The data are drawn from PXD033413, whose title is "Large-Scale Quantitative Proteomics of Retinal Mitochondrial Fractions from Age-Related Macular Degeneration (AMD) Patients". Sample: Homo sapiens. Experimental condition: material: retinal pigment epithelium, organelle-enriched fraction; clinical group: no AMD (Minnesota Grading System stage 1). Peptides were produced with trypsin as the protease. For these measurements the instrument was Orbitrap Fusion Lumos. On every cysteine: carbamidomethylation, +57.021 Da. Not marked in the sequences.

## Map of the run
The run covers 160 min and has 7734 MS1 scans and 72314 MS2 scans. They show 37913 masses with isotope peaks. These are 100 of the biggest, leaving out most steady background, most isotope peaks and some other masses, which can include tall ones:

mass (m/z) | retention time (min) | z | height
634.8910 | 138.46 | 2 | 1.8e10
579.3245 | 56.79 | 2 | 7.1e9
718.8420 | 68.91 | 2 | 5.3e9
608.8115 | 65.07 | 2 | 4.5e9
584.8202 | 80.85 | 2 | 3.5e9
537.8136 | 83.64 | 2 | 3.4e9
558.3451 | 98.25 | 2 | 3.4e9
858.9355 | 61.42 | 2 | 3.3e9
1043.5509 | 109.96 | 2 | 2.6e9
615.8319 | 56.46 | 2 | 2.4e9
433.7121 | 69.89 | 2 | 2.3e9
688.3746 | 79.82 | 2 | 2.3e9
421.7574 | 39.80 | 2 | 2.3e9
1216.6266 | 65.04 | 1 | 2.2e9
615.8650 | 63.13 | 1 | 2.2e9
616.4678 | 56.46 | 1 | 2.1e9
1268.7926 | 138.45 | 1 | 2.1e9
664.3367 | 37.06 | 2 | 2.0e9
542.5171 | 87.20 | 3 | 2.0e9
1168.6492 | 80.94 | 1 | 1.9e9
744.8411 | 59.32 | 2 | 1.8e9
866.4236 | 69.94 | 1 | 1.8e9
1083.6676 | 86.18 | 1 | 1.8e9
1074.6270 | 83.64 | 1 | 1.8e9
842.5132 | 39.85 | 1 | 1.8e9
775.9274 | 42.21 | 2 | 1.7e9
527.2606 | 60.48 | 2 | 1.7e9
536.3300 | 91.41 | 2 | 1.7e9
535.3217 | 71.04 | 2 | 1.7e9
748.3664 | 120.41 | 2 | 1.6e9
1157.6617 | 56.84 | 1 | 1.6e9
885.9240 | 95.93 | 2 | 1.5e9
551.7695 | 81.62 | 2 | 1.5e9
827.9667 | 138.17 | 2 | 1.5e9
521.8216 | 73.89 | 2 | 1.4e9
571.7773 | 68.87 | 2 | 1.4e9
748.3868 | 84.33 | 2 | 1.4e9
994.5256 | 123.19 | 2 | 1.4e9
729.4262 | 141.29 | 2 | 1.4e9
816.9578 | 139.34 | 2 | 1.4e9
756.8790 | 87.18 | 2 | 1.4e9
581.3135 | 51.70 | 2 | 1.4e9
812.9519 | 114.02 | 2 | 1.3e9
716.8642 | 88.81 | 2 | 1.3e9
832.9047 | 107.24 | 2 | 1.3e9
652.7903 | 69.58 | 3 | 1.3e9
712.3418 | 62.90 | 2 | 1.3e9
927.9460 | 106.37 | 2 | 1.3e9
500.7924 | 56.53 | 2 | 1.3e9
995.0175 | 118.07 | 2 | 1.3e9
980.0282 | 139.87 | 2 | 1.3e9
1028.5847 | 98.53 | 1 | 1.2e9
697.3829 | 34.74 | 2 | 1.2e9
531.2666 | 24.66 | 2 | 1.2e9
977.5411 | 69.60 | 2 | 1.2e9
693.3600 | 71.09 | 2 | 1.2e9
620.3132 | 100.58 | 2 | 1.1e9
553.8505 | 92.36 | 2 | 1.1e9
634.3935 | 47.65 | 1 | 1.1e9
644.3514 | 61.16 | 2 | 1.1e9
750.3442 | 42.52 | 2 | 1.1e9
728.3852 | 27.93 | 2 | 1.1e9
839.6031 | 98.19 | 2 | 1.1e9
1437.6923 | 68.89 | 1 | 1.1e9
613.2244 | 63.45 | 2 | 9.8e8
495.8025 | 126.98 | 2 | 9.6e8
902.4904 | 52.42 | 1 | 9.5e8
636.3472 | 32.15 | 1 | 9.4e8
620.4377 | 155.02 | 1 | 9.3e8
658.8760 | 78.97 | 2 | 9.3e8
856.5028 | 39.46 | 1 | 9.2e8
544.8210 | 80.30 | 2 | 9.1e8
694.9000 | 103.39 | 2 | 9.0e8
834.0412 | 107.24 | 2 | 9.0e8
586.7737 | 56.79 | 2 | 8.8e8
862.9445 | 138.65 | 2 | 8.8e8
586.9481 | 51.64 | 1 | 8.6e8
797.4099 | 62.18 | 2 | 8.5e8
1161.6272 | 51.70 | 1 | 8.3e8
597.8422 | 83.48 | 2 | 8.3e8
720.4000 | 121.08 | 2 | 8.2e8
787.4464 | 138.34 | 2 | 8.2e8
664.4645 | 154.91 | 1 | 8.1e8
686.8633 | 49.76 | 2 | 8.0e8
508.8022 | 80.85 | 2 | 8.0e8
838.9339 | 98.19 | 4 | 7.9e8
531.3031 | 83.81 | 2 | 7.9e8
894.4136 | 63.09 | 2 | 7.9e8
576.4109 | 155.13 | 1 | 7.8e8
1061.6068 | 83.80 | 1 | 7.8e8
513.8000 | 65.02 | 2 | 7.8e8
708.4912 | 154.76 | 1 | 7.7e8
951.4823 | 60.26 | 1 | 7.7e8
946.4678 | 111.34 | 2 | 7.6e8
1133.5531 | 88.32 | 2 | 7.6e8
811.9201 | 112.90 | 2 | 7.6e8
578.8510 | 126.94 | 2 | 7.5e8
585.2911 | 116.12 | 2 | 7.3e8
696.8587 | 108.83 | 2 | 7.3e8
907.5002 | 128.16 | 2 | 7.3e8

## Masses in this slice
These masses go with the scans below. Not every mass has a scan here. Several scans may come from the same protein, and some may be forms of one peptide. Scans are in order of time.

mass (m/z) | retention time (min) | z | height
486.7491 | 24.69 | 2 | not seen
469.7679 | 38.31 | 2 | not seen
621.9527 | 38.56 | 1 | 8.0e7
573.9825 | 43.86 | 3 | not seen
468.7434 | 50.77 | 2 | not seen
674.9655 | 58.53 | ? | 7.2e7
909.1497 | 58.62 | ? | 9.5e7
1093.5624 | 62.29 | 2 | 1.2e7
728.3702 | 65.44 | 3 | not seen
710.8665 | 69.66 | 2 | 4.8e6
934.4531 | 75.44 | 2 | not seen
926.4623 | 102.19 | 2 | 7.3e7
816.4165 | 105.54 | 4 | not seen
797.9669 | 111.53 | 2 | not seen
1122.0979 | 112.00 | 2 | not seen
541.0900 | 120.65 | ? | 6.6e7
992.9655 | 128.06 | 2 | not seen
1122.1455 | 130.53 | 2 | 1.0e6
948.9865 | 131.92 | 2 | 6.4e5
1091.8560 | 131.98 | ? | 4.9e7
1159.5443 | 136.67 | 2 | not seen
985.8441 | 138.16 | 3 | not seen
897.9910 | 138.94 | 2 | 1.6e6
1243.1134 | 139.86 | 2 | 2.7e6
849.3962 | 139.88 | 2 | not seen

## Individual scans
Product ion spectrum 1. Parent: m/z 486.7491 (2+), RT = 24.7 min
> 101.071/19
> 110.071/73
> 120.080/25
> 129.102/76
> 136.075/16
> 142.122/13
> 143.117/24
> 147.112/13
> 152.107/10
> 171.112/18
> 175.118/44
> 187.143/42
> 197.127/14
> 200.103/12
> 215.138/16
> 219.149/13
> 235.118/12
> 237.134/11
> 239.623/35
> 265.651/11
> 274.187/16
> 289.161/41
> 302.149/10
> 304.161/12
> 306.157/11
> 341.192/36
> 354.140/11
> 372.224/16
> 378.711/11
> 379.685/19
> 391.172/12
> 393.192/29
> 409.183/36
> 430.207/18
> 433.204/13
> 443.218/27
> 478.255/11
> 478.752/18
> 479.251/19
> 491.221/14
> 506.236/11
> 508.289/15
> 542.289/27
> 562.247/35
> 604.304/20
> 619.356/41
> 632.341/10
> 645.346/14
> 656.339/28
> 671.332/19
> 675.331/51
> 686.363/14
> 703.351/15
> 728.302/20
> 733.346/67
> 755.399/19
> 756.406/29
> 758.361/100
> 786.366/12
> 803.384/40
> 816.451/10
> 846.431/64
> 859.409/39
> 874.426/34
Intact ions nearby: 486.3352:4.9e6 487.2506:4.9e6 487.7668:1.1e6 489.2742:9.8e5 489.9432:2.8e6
Ion assignments:
  110.071 immonium H
  175.118 y1
  187.143 a2
  197.127 b2-H2O
  215.138 b2
  306.157 y2
  379.685 y6^2+
  430.207 y7^2+
  443.218 y3
  542.289 y4
  671.332 y5
  758.361 y6
  859.409 y7
Top hit: LTSEVHMR
Match confidence: high
Source protein: Trafficking protein particle complex subunit 8 (TRAPPC8, Q9Y2L5)

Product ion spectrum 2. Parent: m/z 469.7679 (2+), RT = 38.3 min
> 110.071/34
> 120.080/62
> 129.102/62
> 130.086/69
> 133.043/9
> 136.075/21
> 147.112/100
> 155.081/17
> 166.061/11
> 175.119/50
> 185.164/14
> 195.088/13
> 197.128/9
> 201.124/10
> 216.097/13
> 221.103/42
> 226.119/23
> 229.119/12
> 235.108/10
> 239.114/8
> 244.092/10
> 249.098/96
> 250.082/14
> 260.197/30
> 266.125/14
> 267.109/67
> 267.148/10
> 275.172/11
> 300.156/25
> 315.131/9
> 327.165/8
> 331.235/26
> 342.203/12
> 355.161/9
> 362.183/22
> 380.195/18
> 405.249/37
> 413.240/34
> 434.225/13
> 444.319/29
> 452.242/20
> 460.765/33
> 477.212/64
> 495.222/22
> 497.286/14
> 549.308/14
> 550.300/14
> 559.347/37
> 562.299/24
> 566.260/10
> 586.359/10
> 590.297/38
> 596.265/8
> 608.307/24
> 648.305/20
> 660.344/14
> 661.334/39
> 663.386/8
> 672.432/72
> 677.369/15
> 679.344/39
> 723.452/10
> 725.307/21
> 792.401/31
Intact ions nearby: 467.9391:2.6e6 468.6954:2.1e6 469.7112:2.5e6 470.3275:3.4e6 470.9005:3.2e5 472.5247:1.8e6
Ion assignments:
  110.071 immonium H
  129.102 y1-H2O
  130.086 y1-NH3
  147.112 y1
  201.124 LD-CO internal
  229.119 LD internal
  239.114 a2
  249.098 b2-H2O
  260.197 y2
  267.109 b2
  300.156 DIA internal
  331.235 y3
  342.203 LDI internal
  362.183 b3-H2O
  380.195 b3
  405.249 y7^2+
  413.240 LDIA internal
  444.319 y4
  460.765 p-H2O^2+
  477.212 b4-H2O
  495.222 b4
  559.347 y5
  590.297 b5-H2O
  608.307 b5
  661.334 b6-H2O
  672.432 y6
  679.344 b6
Top hit: EHLDIAIK
Match confidence: high
Source protein: Regulator of microtubule dynamics protein 2 (RMDN2, Q96LZ7)

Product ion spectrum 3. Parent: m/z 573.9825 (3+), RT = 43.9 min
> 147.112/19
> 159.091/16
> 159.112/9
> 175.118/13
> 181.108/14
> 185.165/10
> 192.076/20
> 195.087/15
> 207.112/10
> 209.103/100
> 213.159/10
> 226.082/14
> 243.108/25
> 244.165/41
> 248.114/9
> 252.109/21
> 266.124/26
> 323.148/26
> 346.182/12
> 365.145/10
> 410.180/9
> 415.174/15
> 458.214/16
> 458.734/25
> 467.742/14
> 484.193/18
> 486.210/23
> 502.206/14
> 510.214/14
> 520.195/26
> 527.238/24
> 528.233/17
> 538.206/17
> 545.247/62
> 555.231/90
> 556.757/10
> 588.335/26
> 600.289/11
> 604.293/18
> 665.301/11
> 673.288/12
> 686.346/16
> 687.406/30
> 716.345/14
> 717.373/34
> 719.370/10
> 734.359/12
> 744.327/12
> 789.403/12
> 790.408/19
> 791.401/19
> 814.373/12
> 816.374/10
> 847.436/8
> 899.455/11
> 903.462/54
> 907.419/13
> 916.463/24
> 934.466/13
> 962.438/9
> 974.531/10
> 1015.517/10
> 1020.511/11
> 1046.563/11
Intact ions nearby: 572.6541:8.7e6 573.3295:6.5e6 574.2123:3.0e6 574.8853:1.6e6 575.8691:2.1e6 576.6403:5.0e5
Ion assignments:
  147.112 y1
  244.165 y2
  458.734 b9-H2O^2+
  467.742 b9^2+
  588.335 y6
  687.406 y7
  716.345 b7-H2O
  734.359 b7
  847.436 b8
  916.463 b9-H2O
  934.466 b9
  1015.517 b10-H2O
Top hit: LSHHTSALSVVSSAVPK
Match confidence: fairly high
Source protein: GPI inositol-deacylase (PGAP1, Q75T13)

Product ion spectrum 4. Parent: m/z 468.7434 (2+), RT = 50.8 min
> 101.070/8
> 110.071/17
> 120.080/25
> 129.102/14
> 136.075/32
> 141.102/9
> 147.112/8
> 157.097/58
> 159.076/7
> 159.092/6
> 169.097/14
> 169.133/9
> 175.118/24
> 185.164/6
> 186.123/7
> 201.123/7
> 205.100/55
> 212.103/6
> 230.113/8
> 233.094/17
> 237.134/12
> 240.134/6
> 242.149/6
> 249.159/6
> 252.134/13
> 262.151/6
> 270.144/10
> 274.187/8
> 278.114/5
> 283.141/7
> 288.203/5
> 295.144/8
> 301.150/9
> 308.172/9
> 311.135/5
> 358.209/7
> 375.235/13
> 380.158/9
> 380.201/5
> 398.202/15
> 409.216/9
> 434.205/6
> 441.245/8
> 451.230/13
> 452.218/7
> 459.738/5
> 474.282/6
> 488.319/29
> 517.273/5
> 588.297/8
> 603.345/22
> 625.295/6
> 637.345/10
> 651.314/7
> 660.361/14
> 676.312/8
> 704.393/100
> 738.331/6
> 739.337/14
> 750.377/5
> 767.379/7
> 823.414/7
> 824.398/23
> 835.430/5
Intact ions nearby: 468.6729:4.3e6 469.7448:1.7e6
Ion assignments:
  175.118 y1
  205.100 a2
  233.094 b2
  262.151 y2
  358.209 y3-NH3
  375.235 y3
  409.216 y7-H2O^2+
  459.738 p-H2O^2+
  488.319 y4
  603.345 y5
  704.393 y6
  835.430 y7
Top hit: TMTDILSR
Match confidence: high
Source protein: Kynurenine/alpha-aminoadipate aminotransferase, mitochondrial (AADAT, Q8N5Z0)

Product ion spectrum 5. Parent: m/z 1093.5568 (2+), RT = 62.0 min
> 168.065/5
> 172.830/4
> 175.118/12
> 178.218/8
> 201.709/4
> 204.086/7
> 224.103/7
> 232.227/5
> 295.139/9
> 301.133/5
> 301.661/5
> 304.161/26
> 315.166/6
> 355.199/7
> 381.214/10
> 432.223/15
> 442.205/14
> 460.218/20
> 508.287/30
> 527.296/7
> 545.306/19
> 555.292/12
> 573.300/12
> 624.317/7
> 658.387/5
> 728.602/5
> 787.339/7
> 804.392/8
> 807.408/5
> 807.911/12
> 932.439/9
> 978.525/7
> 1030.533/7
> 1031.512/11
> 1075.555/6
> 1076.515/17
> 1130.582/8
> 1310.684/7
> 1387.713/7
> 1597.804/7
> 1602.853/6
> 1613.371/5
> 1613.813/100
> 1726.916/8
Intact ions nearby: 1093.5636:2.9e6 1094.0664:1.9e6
Ion assignments:
  175.118 y1
  224.103 b3-H2O
  295.139 b4-H2O
  304.161 y2
  315.166 NTV internal
  355.199 PEK internal
  432.223 a5
  442.205 b5-H2O
  460.218 b5
  545.306 a6
  555.292 b6-H2O
  573.300 b6
  804.392 y7
  807.408 y14^2+
  932.439 y8
  1031.512 y9
  1130.582 y10
  1387.713 y12
  1613.813 y14
  1726.916 y15
Top hit: GPSAFIPEKEVVQANTVDER
Match confidence: fairly high
Source protein: Sestrin-3 (SESN3, P58005)

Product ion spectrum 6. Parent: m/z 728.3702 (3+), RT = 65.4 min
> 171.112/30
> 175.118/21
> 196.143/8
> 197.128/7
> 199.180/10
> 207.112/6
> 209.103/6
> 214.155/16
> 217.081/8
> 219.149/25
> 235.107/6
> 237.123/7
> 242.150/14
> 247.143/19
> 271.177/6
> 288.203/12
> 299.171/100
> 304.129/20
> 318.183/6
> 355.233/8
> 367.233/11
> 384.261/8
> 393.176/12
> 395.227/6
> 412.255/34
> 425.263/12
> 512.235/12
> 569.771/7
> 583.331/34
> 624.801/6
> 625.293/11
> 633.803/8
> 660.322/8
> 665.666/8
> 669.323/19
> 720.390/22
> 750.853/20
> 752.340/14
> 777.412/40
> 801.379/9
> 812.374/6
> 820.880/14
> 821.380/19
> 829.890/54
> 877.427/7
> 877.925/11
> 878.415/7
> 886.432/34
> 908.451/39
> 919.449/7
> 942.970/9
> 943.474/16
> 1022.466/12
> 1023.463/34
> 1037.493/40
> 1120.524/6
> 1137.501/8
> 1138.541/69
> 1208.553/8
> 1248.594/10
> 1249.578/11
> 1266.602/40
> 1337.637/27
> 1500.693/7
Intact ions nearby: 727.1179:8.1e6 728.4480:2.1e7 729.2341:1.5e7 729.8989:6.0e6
Ion assignments:
  171.112 b2
  175.118 y1
  207.112 YA-CO internal
  214.155 LQ-CO internal
  235.107 YA internal
  242.150 LQ internal
  271.177 a3
  288.203 y2
  299.171 b3
  355.233 LQI internal
  384.261 a4
  393.176 GTYA internal
  395.227 b4-NH3
  412.255 b4
  425.263 y3
  569.771 y10^2+
  583.331 y5
  624.801 y11-H2O^2+
  625.293 y11-NH3^2+
  633.803 y11^2+
  660.322 y12-H2O^2+
  669.323 y12^2+
  720.390 y6
  750.853 y13^2+
  777.412 y7
  801.379 y14^2+
  821.380 y15-NH3^2+
  829.890 y15^2+
  877.427 y16-H2O^2+
  877.925 y16-NH3^2+
  886.432 y16^2+
  908.451 y8
  942.970 y17^2+
  943.474 y17^2+ isotope
  1037.493 y9
  1120.524 y10-H2O
  1138.541 y10
  1248.594 y11-H2O
  1249.578 y11-NH3
  1266.602 y11
  1337.637 y12
  1500.693 y13
Top hit: GLQIIGTYAQTEMGHGTHLR
Match confidence: high
Source protein: Peroxisomal acyl-coenzyme A oxidase 1 (ACOX1, Q15067)

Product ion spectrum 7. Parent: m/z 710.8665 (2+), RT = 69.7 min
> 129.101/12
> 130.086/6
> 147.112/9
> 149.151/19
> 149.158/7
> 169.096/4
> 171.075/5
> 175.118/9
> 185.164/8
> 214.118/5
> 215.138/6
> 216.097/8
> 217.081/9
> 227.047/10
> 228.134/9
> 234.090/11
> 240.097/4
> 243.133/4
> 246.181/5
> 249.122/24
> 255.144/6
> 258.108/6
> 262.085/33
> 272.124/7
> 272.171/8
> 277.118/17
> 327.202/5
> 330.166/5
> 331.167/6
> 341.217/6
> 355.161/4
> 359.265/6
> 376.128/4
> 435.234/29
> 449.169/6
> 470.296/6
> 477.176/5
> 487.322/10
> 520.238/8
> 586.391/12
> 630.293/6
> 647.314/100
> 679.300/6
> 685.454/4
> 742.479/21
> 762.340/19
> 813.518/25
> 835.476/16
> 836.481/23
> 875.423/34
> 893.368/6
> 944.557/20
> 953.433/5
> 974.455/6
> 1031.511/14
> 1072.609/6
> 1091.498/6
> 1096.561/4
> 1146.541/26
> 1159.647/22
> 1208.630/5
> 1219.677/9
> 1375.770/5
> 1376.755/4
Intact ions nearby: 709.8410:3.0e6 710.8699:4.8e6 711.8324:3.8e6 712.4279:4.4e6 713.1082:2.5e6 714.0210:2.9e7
Ion assignments:
  129.101 y1-H2O
  130.086 y1-NH3
  147.112 y1
  228.134 AGV internal
  234.090 a2
  246.181 y2
  262.085 b2
  327.202 VVQ internal
  341.217 VQL internal
  359.265 y3
  376.128 CSQ internal
  470.296 y4-NH3
  477.176 b4
  487.322 y4
  586.391 y5
  685.454 y6
  742.479 y7
  813.518 y8
  944.557 y9
  1072.609 y10
  1159.647 y11
Top hit: TCSQMAGVVQLVK
Match confidence: high
Source protein: Mitochondrial potassium channel (CCDC51, Q96ER9)
Probable co-eluting peptide: FEDGVLDPDYPR, charge 2, m/z 711.83; its peaks: y1 175.118, y2 272.171, b2 277.118, y3 435.234, y5 647.314, y6 762.340, y7 875.423, y9 1031.511, y10 1146.541

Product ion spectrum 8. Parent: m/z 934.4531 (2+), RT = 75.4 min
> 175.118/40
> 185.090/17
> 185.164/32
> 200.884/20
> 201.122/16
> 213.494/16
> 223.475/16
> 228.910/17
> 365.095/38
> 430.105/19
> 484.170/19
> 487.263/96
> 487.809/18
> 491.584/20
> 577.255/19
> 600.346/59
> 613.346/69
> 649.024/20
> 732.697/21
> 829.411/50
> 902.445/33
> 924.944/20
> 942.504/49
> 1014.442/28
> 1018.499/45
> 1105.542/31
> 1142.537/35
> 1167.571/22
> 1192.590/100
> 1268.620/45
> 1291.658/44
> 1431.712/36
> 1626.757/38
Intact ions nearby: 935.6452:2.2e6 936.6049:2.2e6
Ion assignments:
  175.118 y1
  185.090 PS internal
  185.164 a2
  365.095 CGM[Oxidation] internal
  487.263 y4
  577.255 b5
  600.346 y5
  829.411 y7
  942.504 y8
  1192.590 y10
  1291.658 y11
  1431.712 y13-CH4SO
Top hit: LVCGM[Oxidation]VSYLNDLPSQR
Match confidence: fairly high
Source protein: Peroxisomal acyl-coenzyme A oxidase 1 (ACOX1, Q15067)

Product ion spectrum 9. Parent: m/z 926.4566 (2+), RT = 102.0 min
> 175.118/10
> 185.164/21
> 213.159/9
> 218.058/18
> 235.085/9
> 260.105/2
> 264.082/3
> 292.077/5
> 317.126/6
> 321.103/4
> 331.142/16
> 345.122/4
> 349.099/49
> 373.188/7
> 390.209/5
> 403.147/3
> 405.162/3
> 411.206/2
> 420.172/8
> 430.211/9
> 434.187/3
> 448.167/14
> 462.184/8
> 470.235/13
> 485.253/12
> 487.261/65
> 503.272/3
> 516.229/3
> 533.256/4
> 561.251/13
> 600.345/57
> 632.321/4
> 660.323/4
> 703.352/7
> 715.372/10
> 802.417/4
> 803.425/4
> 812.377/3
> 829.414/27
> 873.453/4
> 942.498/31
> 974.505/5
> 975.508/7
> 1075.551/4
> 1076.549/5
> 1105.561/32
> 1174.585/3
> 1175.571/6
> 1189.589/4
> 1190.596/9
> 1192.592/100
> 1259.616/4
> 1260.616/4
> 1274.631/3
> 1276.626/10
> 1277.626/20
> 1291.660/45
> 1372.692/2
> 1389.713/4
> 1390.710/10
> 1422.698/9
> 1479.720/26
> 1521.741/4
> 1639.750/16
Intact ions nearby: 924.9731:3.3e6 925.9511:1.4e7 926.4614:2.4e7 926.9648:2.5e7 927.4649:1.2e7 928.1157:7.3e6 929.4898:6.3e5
Relative to scan 8, this peptide measures about 15.99 Da lighter. The peaks in common include scan 8's y1, y4, y5, y7, y8, y10 and y11. Moved by the same mass: that scan's b5 to 561.251.
Ion assignments:
  175.118 y1
  185.164 a2
  213.159 b2
  218.058 CG internal
  260.105 VC internal
  317.126 VCG internal
  349.099 CGM internal
  373.188 b3
  390.209 y3
  430.211 b4
  448.167 VCGM internal
  470.235 y4-NH3
  487.261 y4
  533.256 a5
  561.251 b5
  600.345 y5
  632.321 a6
  660.323 b6
  715.372 y6
  829.414 y7
  942.498 y8
  1105.561 y9
  1174.585 y10-H2O
  1175.571 y10-NH3
  1192.592 y10
  1274.631 y11-NH3
  1291.660 y11
  1422.698 y12
  1479.720 y13
  1639.750 y14
Top hit: LVCGMVSYLNDLPSQR
Match confidence: high
Source protein: Peroxisomal acyl-coenzyme A oxidase 1 (ACOX1, Q15067)
Probable co-eluting peptide: AVCMLSNTTAVAEAWAR, charge 2, m/z 925.95; its peaks: b3 331.142, b4 462.184, y4 503.272, y6 703.352, y7 802.417, y8 873.453, y9 974.505, y10 1075.551, y11 1189.589, y12 1276.626, y13 1389.713

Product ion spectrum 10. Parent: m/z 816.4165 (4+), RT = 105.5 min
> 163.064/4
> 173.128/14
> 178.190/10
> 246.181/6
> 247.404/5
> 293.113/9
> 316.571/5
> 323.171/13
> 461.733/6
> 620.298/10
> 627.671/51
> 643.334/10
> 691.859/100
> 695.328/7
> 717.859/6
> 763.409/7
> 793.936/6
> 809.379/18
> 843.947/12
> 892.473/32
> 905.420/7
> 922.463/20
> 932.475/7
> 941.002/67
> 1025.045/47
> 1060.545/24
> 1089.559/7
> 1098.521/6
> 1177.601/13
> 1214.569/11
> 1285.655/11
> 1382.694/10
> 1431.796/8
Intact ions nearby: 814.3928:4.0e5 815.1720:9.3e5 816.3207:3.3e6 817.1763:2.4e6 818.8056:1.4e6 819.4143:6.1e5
Ion assignments:
  293.113 YE internal
  627.671 y17^3+
  695.328 b7
  809.379 b8
  843.947 y15^2+
  892.473 y16^2+
  922.463 b9
  932.475 y8-NH3
  941.002 y17^2+
  1025.045 y19^2+
  1089.559 y20^2+
  1214.569 b11
Top hit: SPNPEGINIYEPAPPTGPTQRPLETLGNFR
Match confidence: fairly high
Source protein: F-box only protein 50 (NCCRP1, Q6ZVX7)

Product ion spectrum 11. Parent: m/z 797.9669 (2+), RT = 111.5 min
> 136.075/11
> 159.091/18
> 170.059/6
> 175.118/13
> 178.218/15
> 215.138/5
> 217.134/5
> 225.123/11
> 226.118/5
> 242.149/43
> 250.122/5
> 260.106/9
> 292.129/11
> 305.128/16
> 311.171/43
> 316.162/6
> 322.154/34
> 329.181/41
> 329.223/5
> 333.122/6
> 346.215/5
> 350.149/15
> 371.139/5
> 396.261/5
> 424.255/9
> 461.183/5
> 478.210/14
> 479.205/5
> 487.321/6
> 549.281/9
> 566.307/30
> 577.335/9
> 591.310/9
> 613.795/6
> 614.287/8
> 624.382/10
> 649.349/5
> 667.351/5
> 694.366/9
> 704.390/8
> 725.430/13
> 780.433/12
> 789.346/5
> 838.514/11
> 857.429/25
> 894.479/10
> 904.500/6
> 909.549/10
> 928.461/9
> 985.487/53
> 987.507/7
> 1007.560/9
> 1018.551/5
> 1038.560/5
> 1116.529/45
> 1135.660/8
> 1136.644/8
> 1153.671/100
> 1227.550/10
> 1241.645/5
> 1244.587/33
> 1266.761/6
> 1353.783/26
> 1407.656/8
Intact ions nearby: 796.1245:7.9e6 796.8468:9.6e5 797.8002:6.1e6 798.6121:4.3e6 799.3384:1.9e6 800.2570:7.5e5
Ion assignments:
  225.123 b2-NH3
  242.149 b2
  311.171 b3-H2O
  316.162 PFA internal
  329.181 b3
  424.255 b4-H2O
  487.321 y4
  577.335 y10^2+
  624.382 y5
  667.351 PFALTH internal
  725.430 y6
  838.514 y7
  909.549 y8
  1135.660 y10-H2O
  1136.644 y10-NH3
  1153.671 y10
  1266.761 y11
  1353.783 y12
Top hit: LQSLPFALTHLNLK
Match confidence: high
Source protein: Protein scribble homolog (SCRIB, Q14160)
Probable co-eluting peptide: WYQMGAYQPFFR, charge 2, m/z 797.37; its peaks: y1 175.118, b2 350.149, b3 478.210, y4 566.307, y5 694.366, y6 857.429, y7 928.461, y8 985.487, y9 1116.529, y10 1244.587, y11 1407.656

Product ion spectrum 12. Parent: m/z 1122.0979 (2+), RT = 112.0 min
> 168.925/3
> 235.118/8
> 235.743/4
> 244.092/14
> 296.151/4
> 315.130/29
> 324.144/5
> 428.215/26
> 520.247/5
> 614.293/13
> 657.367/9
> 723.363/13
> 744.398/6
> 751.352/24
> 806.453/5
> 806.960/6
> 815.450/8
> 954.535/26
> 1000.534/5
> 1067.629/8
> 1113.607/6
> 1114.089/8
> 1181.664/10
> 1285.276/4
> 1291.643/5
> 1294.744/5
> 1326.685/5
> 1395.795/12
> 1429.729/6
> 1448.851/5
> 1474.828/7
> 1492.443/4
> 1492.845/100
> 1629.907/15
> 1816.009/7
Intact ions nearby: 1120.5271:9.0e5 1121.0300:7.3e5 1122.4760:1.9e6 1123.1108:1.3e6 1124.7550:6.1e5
Ion assignments:
  235.118 HP internal
  244.092 b2
  296.151 WH-CO internal
  315.130 b3
  324.144 WH internal
  428.215 b4
  614.293 b5
  657.367 y6
  744.398 y7
  751.352 b6
  806.453 y15-H2O^2+
  806.960 y15-H2O^2+ isotope
  815.450 y15^2+
  954.535 y9
  1067.629 y10
  1181.664 y11
  1294.744 y12
  1395.795 y13
  1474.828 y14-H2O
  1492.845 y14
  1629.907 y15
Top hit: NEALWHPTLNLPLSPQGTVR
Match confidence: high
Source protein: Tapasin-related protein (TAPBPL, Q9BX59)

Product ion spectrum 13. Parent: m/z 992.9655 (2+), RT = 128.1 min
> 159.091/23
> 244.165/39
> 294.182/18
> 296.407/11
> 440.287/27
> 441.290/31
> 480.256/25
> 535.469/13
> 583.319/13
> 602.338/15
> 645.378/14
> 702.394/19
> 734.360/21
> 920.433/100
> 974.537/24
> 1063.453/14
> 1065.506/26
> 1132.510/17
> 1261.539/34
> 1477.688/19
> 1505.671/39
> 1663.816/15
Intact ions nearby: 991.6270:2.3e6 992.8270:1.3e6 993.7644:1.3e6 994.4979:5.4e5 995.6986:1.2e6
Ion assignments:
  159.091 immonium W
  294.182 y2
  480.256 y3
  734.360 b6
  920.433 b8
  1065.506 y8
  1132.510 b10
  1261.539 b11
  1505.671 b13
Top hit: MREFGIADPDEIMWFK
Match confidence: fairly high
Source protein: Peroxisomal acyl-coenzyme A oxidase 1 (ACOX1, Q15067)

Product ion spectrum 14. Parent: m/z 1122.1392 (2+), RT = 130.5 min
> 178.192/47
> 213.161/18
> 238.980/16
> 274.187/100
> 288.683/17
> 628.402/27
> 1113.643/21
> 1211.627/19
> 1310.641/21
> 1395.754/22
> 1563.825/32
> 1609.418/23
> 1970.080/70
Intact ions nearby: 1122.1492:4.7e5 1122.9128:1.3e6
Ion assignments:
  213.161 b2
  274.187 y2
  1113.643 p-NH3^2+
  1395.754 y12
  1563.825 y14
  1970.080 b18
Top hit: VLLPTRPAPPTVEQILEDVR
Match confidence: low
Source protein: UPF0449 protein C19orf25 (C19orf25, Q9UFG5), if the peptide is right

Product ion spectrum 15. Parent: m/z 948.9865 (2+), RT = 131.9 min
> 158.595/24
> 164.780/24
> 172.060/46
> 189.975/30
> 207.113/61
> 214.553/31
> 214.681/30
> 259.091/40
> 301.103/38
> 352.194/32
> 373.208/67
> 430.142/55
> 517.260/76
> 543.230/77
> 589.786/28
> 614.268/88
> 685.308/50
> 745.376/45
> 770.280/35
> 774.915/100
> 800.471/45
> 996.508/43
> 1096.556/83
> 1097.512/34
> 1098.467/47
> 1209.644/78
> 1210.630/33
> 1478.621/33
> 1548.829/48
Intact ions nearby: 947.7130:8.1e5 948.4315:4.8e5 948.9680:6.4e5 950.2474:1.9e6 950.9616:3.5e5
Ion assignments:
  207.113 a2
  373.208 y3
  517.260 y5
  614.268 y6-H2O
  745.376 y7
  774.915 y14^2+
  1096.556 y10
  1209.644 y11
  1548.829 y14
Top hit: SFNPELLTHILDGSPEK
Match confidence: fairly high
Source protein: Peroxisomal acyl-coenzyme A oxidase 1 (ACOX1, Q15067)

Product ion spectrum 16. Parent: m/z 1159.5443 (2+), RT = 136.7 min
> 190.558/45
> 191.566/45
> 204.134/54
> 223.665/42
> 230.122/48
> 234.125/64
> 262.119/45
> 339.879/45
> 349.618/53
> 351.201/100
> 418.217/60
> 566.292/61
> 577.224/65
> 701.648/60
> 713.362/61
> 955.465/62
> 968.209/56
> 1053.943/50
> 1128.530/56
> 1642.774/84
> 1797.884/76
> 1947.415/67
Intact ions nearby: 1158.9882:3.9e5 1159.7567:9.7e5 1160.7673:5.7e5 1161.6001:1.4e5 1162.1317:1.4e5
Ion assignments:
  204.134 y2
  234.125 a2
  262.119 b2
  351.201 y3
  566.292 y5
  577.224 b5
  713.362 y6
  1642.774 y14
Top hit: NFGEEVDDESLKELFSQFGK
Match confidence: fairly high
Source protein: Polyadenylate-binding protein 4 (PABPC4, Q13310)

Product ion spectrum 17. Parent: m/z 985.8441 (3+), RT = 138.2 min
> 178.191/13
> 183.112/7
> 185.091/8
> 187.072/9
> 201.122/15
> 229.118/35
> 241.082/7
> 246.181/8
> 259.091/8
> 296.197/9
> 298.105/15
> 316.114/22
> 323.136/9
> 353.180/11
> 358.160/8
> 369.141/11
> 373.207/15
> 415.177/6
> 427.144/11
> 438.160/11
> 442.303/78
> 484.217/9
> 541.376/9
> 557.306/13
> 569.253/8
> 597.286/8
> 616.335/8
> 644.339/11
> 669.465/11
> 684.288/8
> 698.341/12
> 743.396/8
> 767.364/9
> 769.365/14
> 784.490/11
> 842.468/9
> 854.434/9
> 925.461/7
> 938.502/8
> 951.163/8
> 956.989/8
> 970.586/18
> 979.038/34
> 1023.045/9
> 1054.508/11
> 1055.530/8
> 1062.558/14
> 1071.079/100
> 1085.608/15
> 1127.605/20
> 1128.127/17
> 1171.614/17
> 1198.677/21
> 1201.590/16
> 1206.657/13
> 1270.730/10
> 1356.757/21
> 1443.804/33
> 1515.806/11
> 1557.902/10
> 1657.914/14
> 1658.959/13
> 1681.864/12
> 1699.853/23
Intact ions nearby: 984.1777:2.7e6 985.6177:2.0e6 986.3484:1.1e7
Ion assignments:
  185.091 PS internal
  187.072 EG internal
  201.122 a2
  229.118 b2
  241.082 EE-H2O internal
  246.181 y2
  259.091 EE internal
  296.197 VPV internal
  298.105 EEG-H2O internal
  316.114 EEG internal
  353.180 PSPA internal
  358.160 b3
  415.177 b4
  442.303 y4
  541.376 y5
  669.465 y6
  684.288 b7-H2O
  784.490 y7
  970.586 y9
  979.038 y19^2+
  1062.558 y21-NH3^2+
  1071.079 y21^2+
  1085.608 y10
  1127.605 y22^2+
  1206.657 y24^2+
  1356.757 y13
  1443.804 y14
  1657.914 y16
Top hit: VEEGEASLPSPAMTLSSAIDSVDKVPVVK
Match confidence: high
Source protein: Putative monooxygenase p33MONOX (KIAA1191, Q96A73)

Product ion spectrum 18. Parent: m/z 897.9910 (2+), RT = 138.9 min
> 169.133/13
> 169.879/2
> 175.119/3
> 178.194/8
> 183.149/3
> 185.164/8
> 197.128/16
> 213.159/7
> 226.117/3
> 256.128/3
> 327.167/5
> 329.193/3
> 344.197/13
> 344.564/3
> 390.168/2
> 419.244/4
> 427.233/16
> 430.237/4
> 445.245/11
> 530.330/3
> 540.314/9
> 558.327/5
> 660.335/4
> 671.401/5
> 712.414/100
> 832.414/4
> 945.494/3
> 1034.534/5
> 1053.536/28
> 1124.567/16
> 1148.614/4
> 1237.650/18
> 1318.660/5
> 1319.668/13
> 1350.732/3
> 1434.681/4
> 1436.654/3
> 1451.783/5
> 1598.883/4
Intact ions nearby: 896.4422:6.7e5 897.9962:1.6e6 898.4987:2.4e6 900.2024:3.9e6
Ion assignments:
  169.133 a2
  175.119 y1
  197.128 b2
  344.197 b3
  419.244 y3
  427.233 b4-H2O
  445.245 b4
  530.330 a5
  540.314 b5-H2O
  558.327 b5
  671.401 b6
  712.414 y6
  1053.536 y9
  1124.567 y10
  1237.650 y11
  1350.732 y12
  1451.783 y13
  1598.883 y14
Top hit: PVFTILAPEDPPVPFR
Match confidence: high
Source protein: UPF0449 protein C19orf25 (C19orf25, Q9UFG5)

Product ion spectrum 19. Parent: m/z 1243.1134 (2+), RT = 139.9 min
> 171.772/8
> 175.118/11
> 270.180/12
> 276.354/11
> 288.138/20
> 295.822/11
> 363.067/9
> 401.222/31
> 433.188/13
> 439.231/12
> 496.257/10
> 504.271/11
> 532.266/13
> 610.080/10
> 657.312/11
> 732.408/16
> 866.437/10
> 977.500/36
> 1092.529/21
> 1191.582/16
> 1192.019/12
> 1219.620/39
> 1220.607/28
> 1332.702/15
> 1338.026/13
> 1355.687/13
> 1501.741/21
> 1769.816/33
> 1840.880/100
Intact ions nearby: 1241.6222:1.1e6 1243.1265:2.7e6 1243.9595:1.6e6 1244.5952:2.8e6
Ion assignments:
  175.118 y1
  270.180 GVL internal
  288.138 b3
  401.222 b4
  532.266 b5
  732.408 y6
  977.500 y9
  1092.529 y10
  1191.582 y11
  1501.741 y13
  1840.880 y17
Top hit: MGVLMLPGNAFYVDSSAPSPYLR
Match confidence: fairly high
Source protein: Kynurenine/alpha-aminoadipate aminotransferase, mitochondrial (AADAT, Q8N5Z0)

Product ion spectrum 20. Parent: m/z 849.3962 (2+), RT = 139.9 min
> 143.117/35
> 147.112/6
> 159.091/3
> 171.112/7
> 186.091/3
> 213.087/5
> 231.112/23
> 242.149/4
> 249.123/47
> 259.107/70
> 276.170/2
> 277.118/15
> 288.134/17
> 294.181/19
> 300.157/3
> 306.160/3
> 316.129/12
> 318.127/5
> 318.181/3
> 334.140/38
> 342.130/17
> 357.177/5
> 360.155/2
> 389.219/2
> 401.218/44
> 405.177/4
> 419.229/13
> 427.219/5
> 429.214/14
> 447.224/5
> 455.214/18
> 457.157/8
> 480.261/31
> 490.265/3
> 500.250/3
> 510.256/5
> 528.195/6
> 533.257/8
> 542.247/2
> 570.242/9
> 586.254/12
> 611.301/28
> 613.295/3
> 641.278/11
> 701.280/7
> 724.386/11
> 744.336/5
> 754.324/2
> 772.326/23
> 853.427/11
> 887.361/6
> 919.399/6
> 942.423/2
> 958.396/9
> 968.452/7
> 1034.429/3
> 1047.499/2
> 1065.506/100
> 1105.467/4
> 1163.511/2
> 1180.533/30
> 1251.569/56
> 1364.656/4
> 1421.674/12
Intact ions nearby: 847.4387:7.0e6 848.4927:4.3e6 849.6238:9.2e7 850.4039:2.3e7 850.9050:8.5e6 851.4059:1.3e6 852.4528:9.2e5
Compared with scan 13, the neutral mass is about 287.14 Da lighter. Shared peaks include that scan's y2, y3 and y8. Shifted by that mass: that scan's b6 to 447.224 (b4 here).
Ion assignments:
  143.117 GI-CO internal
  147.112 y1
  159.091 immonium W
  171.112 GI internal
  213.087 DP internal
  242.149 GIA internal
  249.123 a2
  259.107 b2-H2O
  276.170 y2-H2O
  277.118 b2
  294.181 y2
  300.157 IAD internal
  316.129 b3-H2O
  318.127 MW internal
  318.181 FGI internal
  334.140 b3
  342.130 PDE internal
  357.177 GIAD internal
  389.219 FGIA internal
  419.229 a4
  429.214 b4-H2O
  447.224 b4
  455.214 PDEI internal
  457.157 DPDE internal
  480.261 y3
  500.250 b5-H2O
  533.257 y8^2+
  586.254 PDEIM internal
  611.301 y4
  724.386 y5
  853.427 y6
  968.452 y7
  1047.499 y8-H2O
  1065.506 y8
  1163.511 y9-NH3
  1180.533 y9
  1251.569 y10
  1364.656 y11
  1421.674 y12
Top hit: EFGIADPDEIMWFK
Match confidence: high
Source protein: Peroxisomal acyl-coenzyme A oxidase 1 (ACOX1, Q15067)

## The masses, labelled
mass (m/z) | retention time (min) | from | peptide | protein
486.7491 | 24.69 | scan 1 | LTSEVHMR | TRAPPC8
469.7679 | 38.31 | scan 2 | EHLDIAIK | RMDN2
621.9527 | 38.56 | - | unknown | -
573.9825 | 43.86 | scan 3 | LSHHTSALSVVSSAVPK | PGAP1
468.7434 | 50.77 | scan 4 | TMTDILSR | AADAT
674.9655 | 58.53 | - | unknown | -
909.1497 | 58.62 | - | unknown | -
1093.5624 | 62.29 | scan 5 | GPSAFIPEKEVVQANTVDER | SESN3
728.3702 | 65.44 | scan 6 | GLQIIGTYAQTEMGHGTHLR | ACOX1
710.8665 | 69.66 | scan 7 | TCSQMAGVVQLVK | CCDC51
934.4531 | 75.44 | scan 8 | LVCGM[Oxidation]VSYLNDLPSQR | ACOX1
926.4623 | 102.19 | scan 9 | LVCGMVSYLNDLPSQR | ACOX1
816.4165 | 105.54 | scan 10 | SPNPEGINIYEPAPPTGPTQRPLETLGNFR | NCCRP1
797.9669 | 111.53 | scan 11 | LQSLPFALTHLNLK | SCRIB
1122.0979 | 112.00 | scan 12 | NEALWHPTLNLPLSPQGTVR | TAPBPL
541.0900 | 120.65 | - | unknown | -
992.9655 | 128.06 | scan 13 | MREFGIADPDEIMWFK | ACOX1
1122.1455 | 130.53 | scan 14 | VLLPTRPAPPTVEQILEDVR (uncertain) | C19orf25, if the peptide is right
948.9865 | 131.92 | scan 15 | SFNPELLTHILDGSPEK | ACOX1
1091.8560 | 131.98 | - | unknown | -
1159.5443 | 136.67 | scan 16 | NFGEEVDDESLKELFSQFGK | PABPC4
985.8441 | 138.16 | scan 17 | VEEGEASLPSPAMTLSSAIDSVDKVPVVK | KIAA1191
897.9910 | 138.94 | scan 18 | PVFTILAPEDPPVPFR | C19orf25
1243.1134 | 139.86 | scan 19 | MGVLMLPGNAFYVDSSAPSPYLR | AADAT
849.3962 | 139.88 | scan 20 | EFGIADPDEIMWFK | ACOX1

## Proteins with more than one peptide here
- Scans 4 and 19: 2 peptides of Kynurenine/alpha-aminoadipate aminotransferase, mitochondrial (AADAT, Q8N5Z0). These scans cover residues 21-28 and 377-399 of its 425 residues.
- Scans 6, 8, 9, 13, 15 and 20: 5 peptides of Peroxisomal acyl-coenzyme A oxidase 1 (ACOX1, Q15067). These scans cover residues 13-29, 74-89, 129-148 and 447-462 of its 660 residues.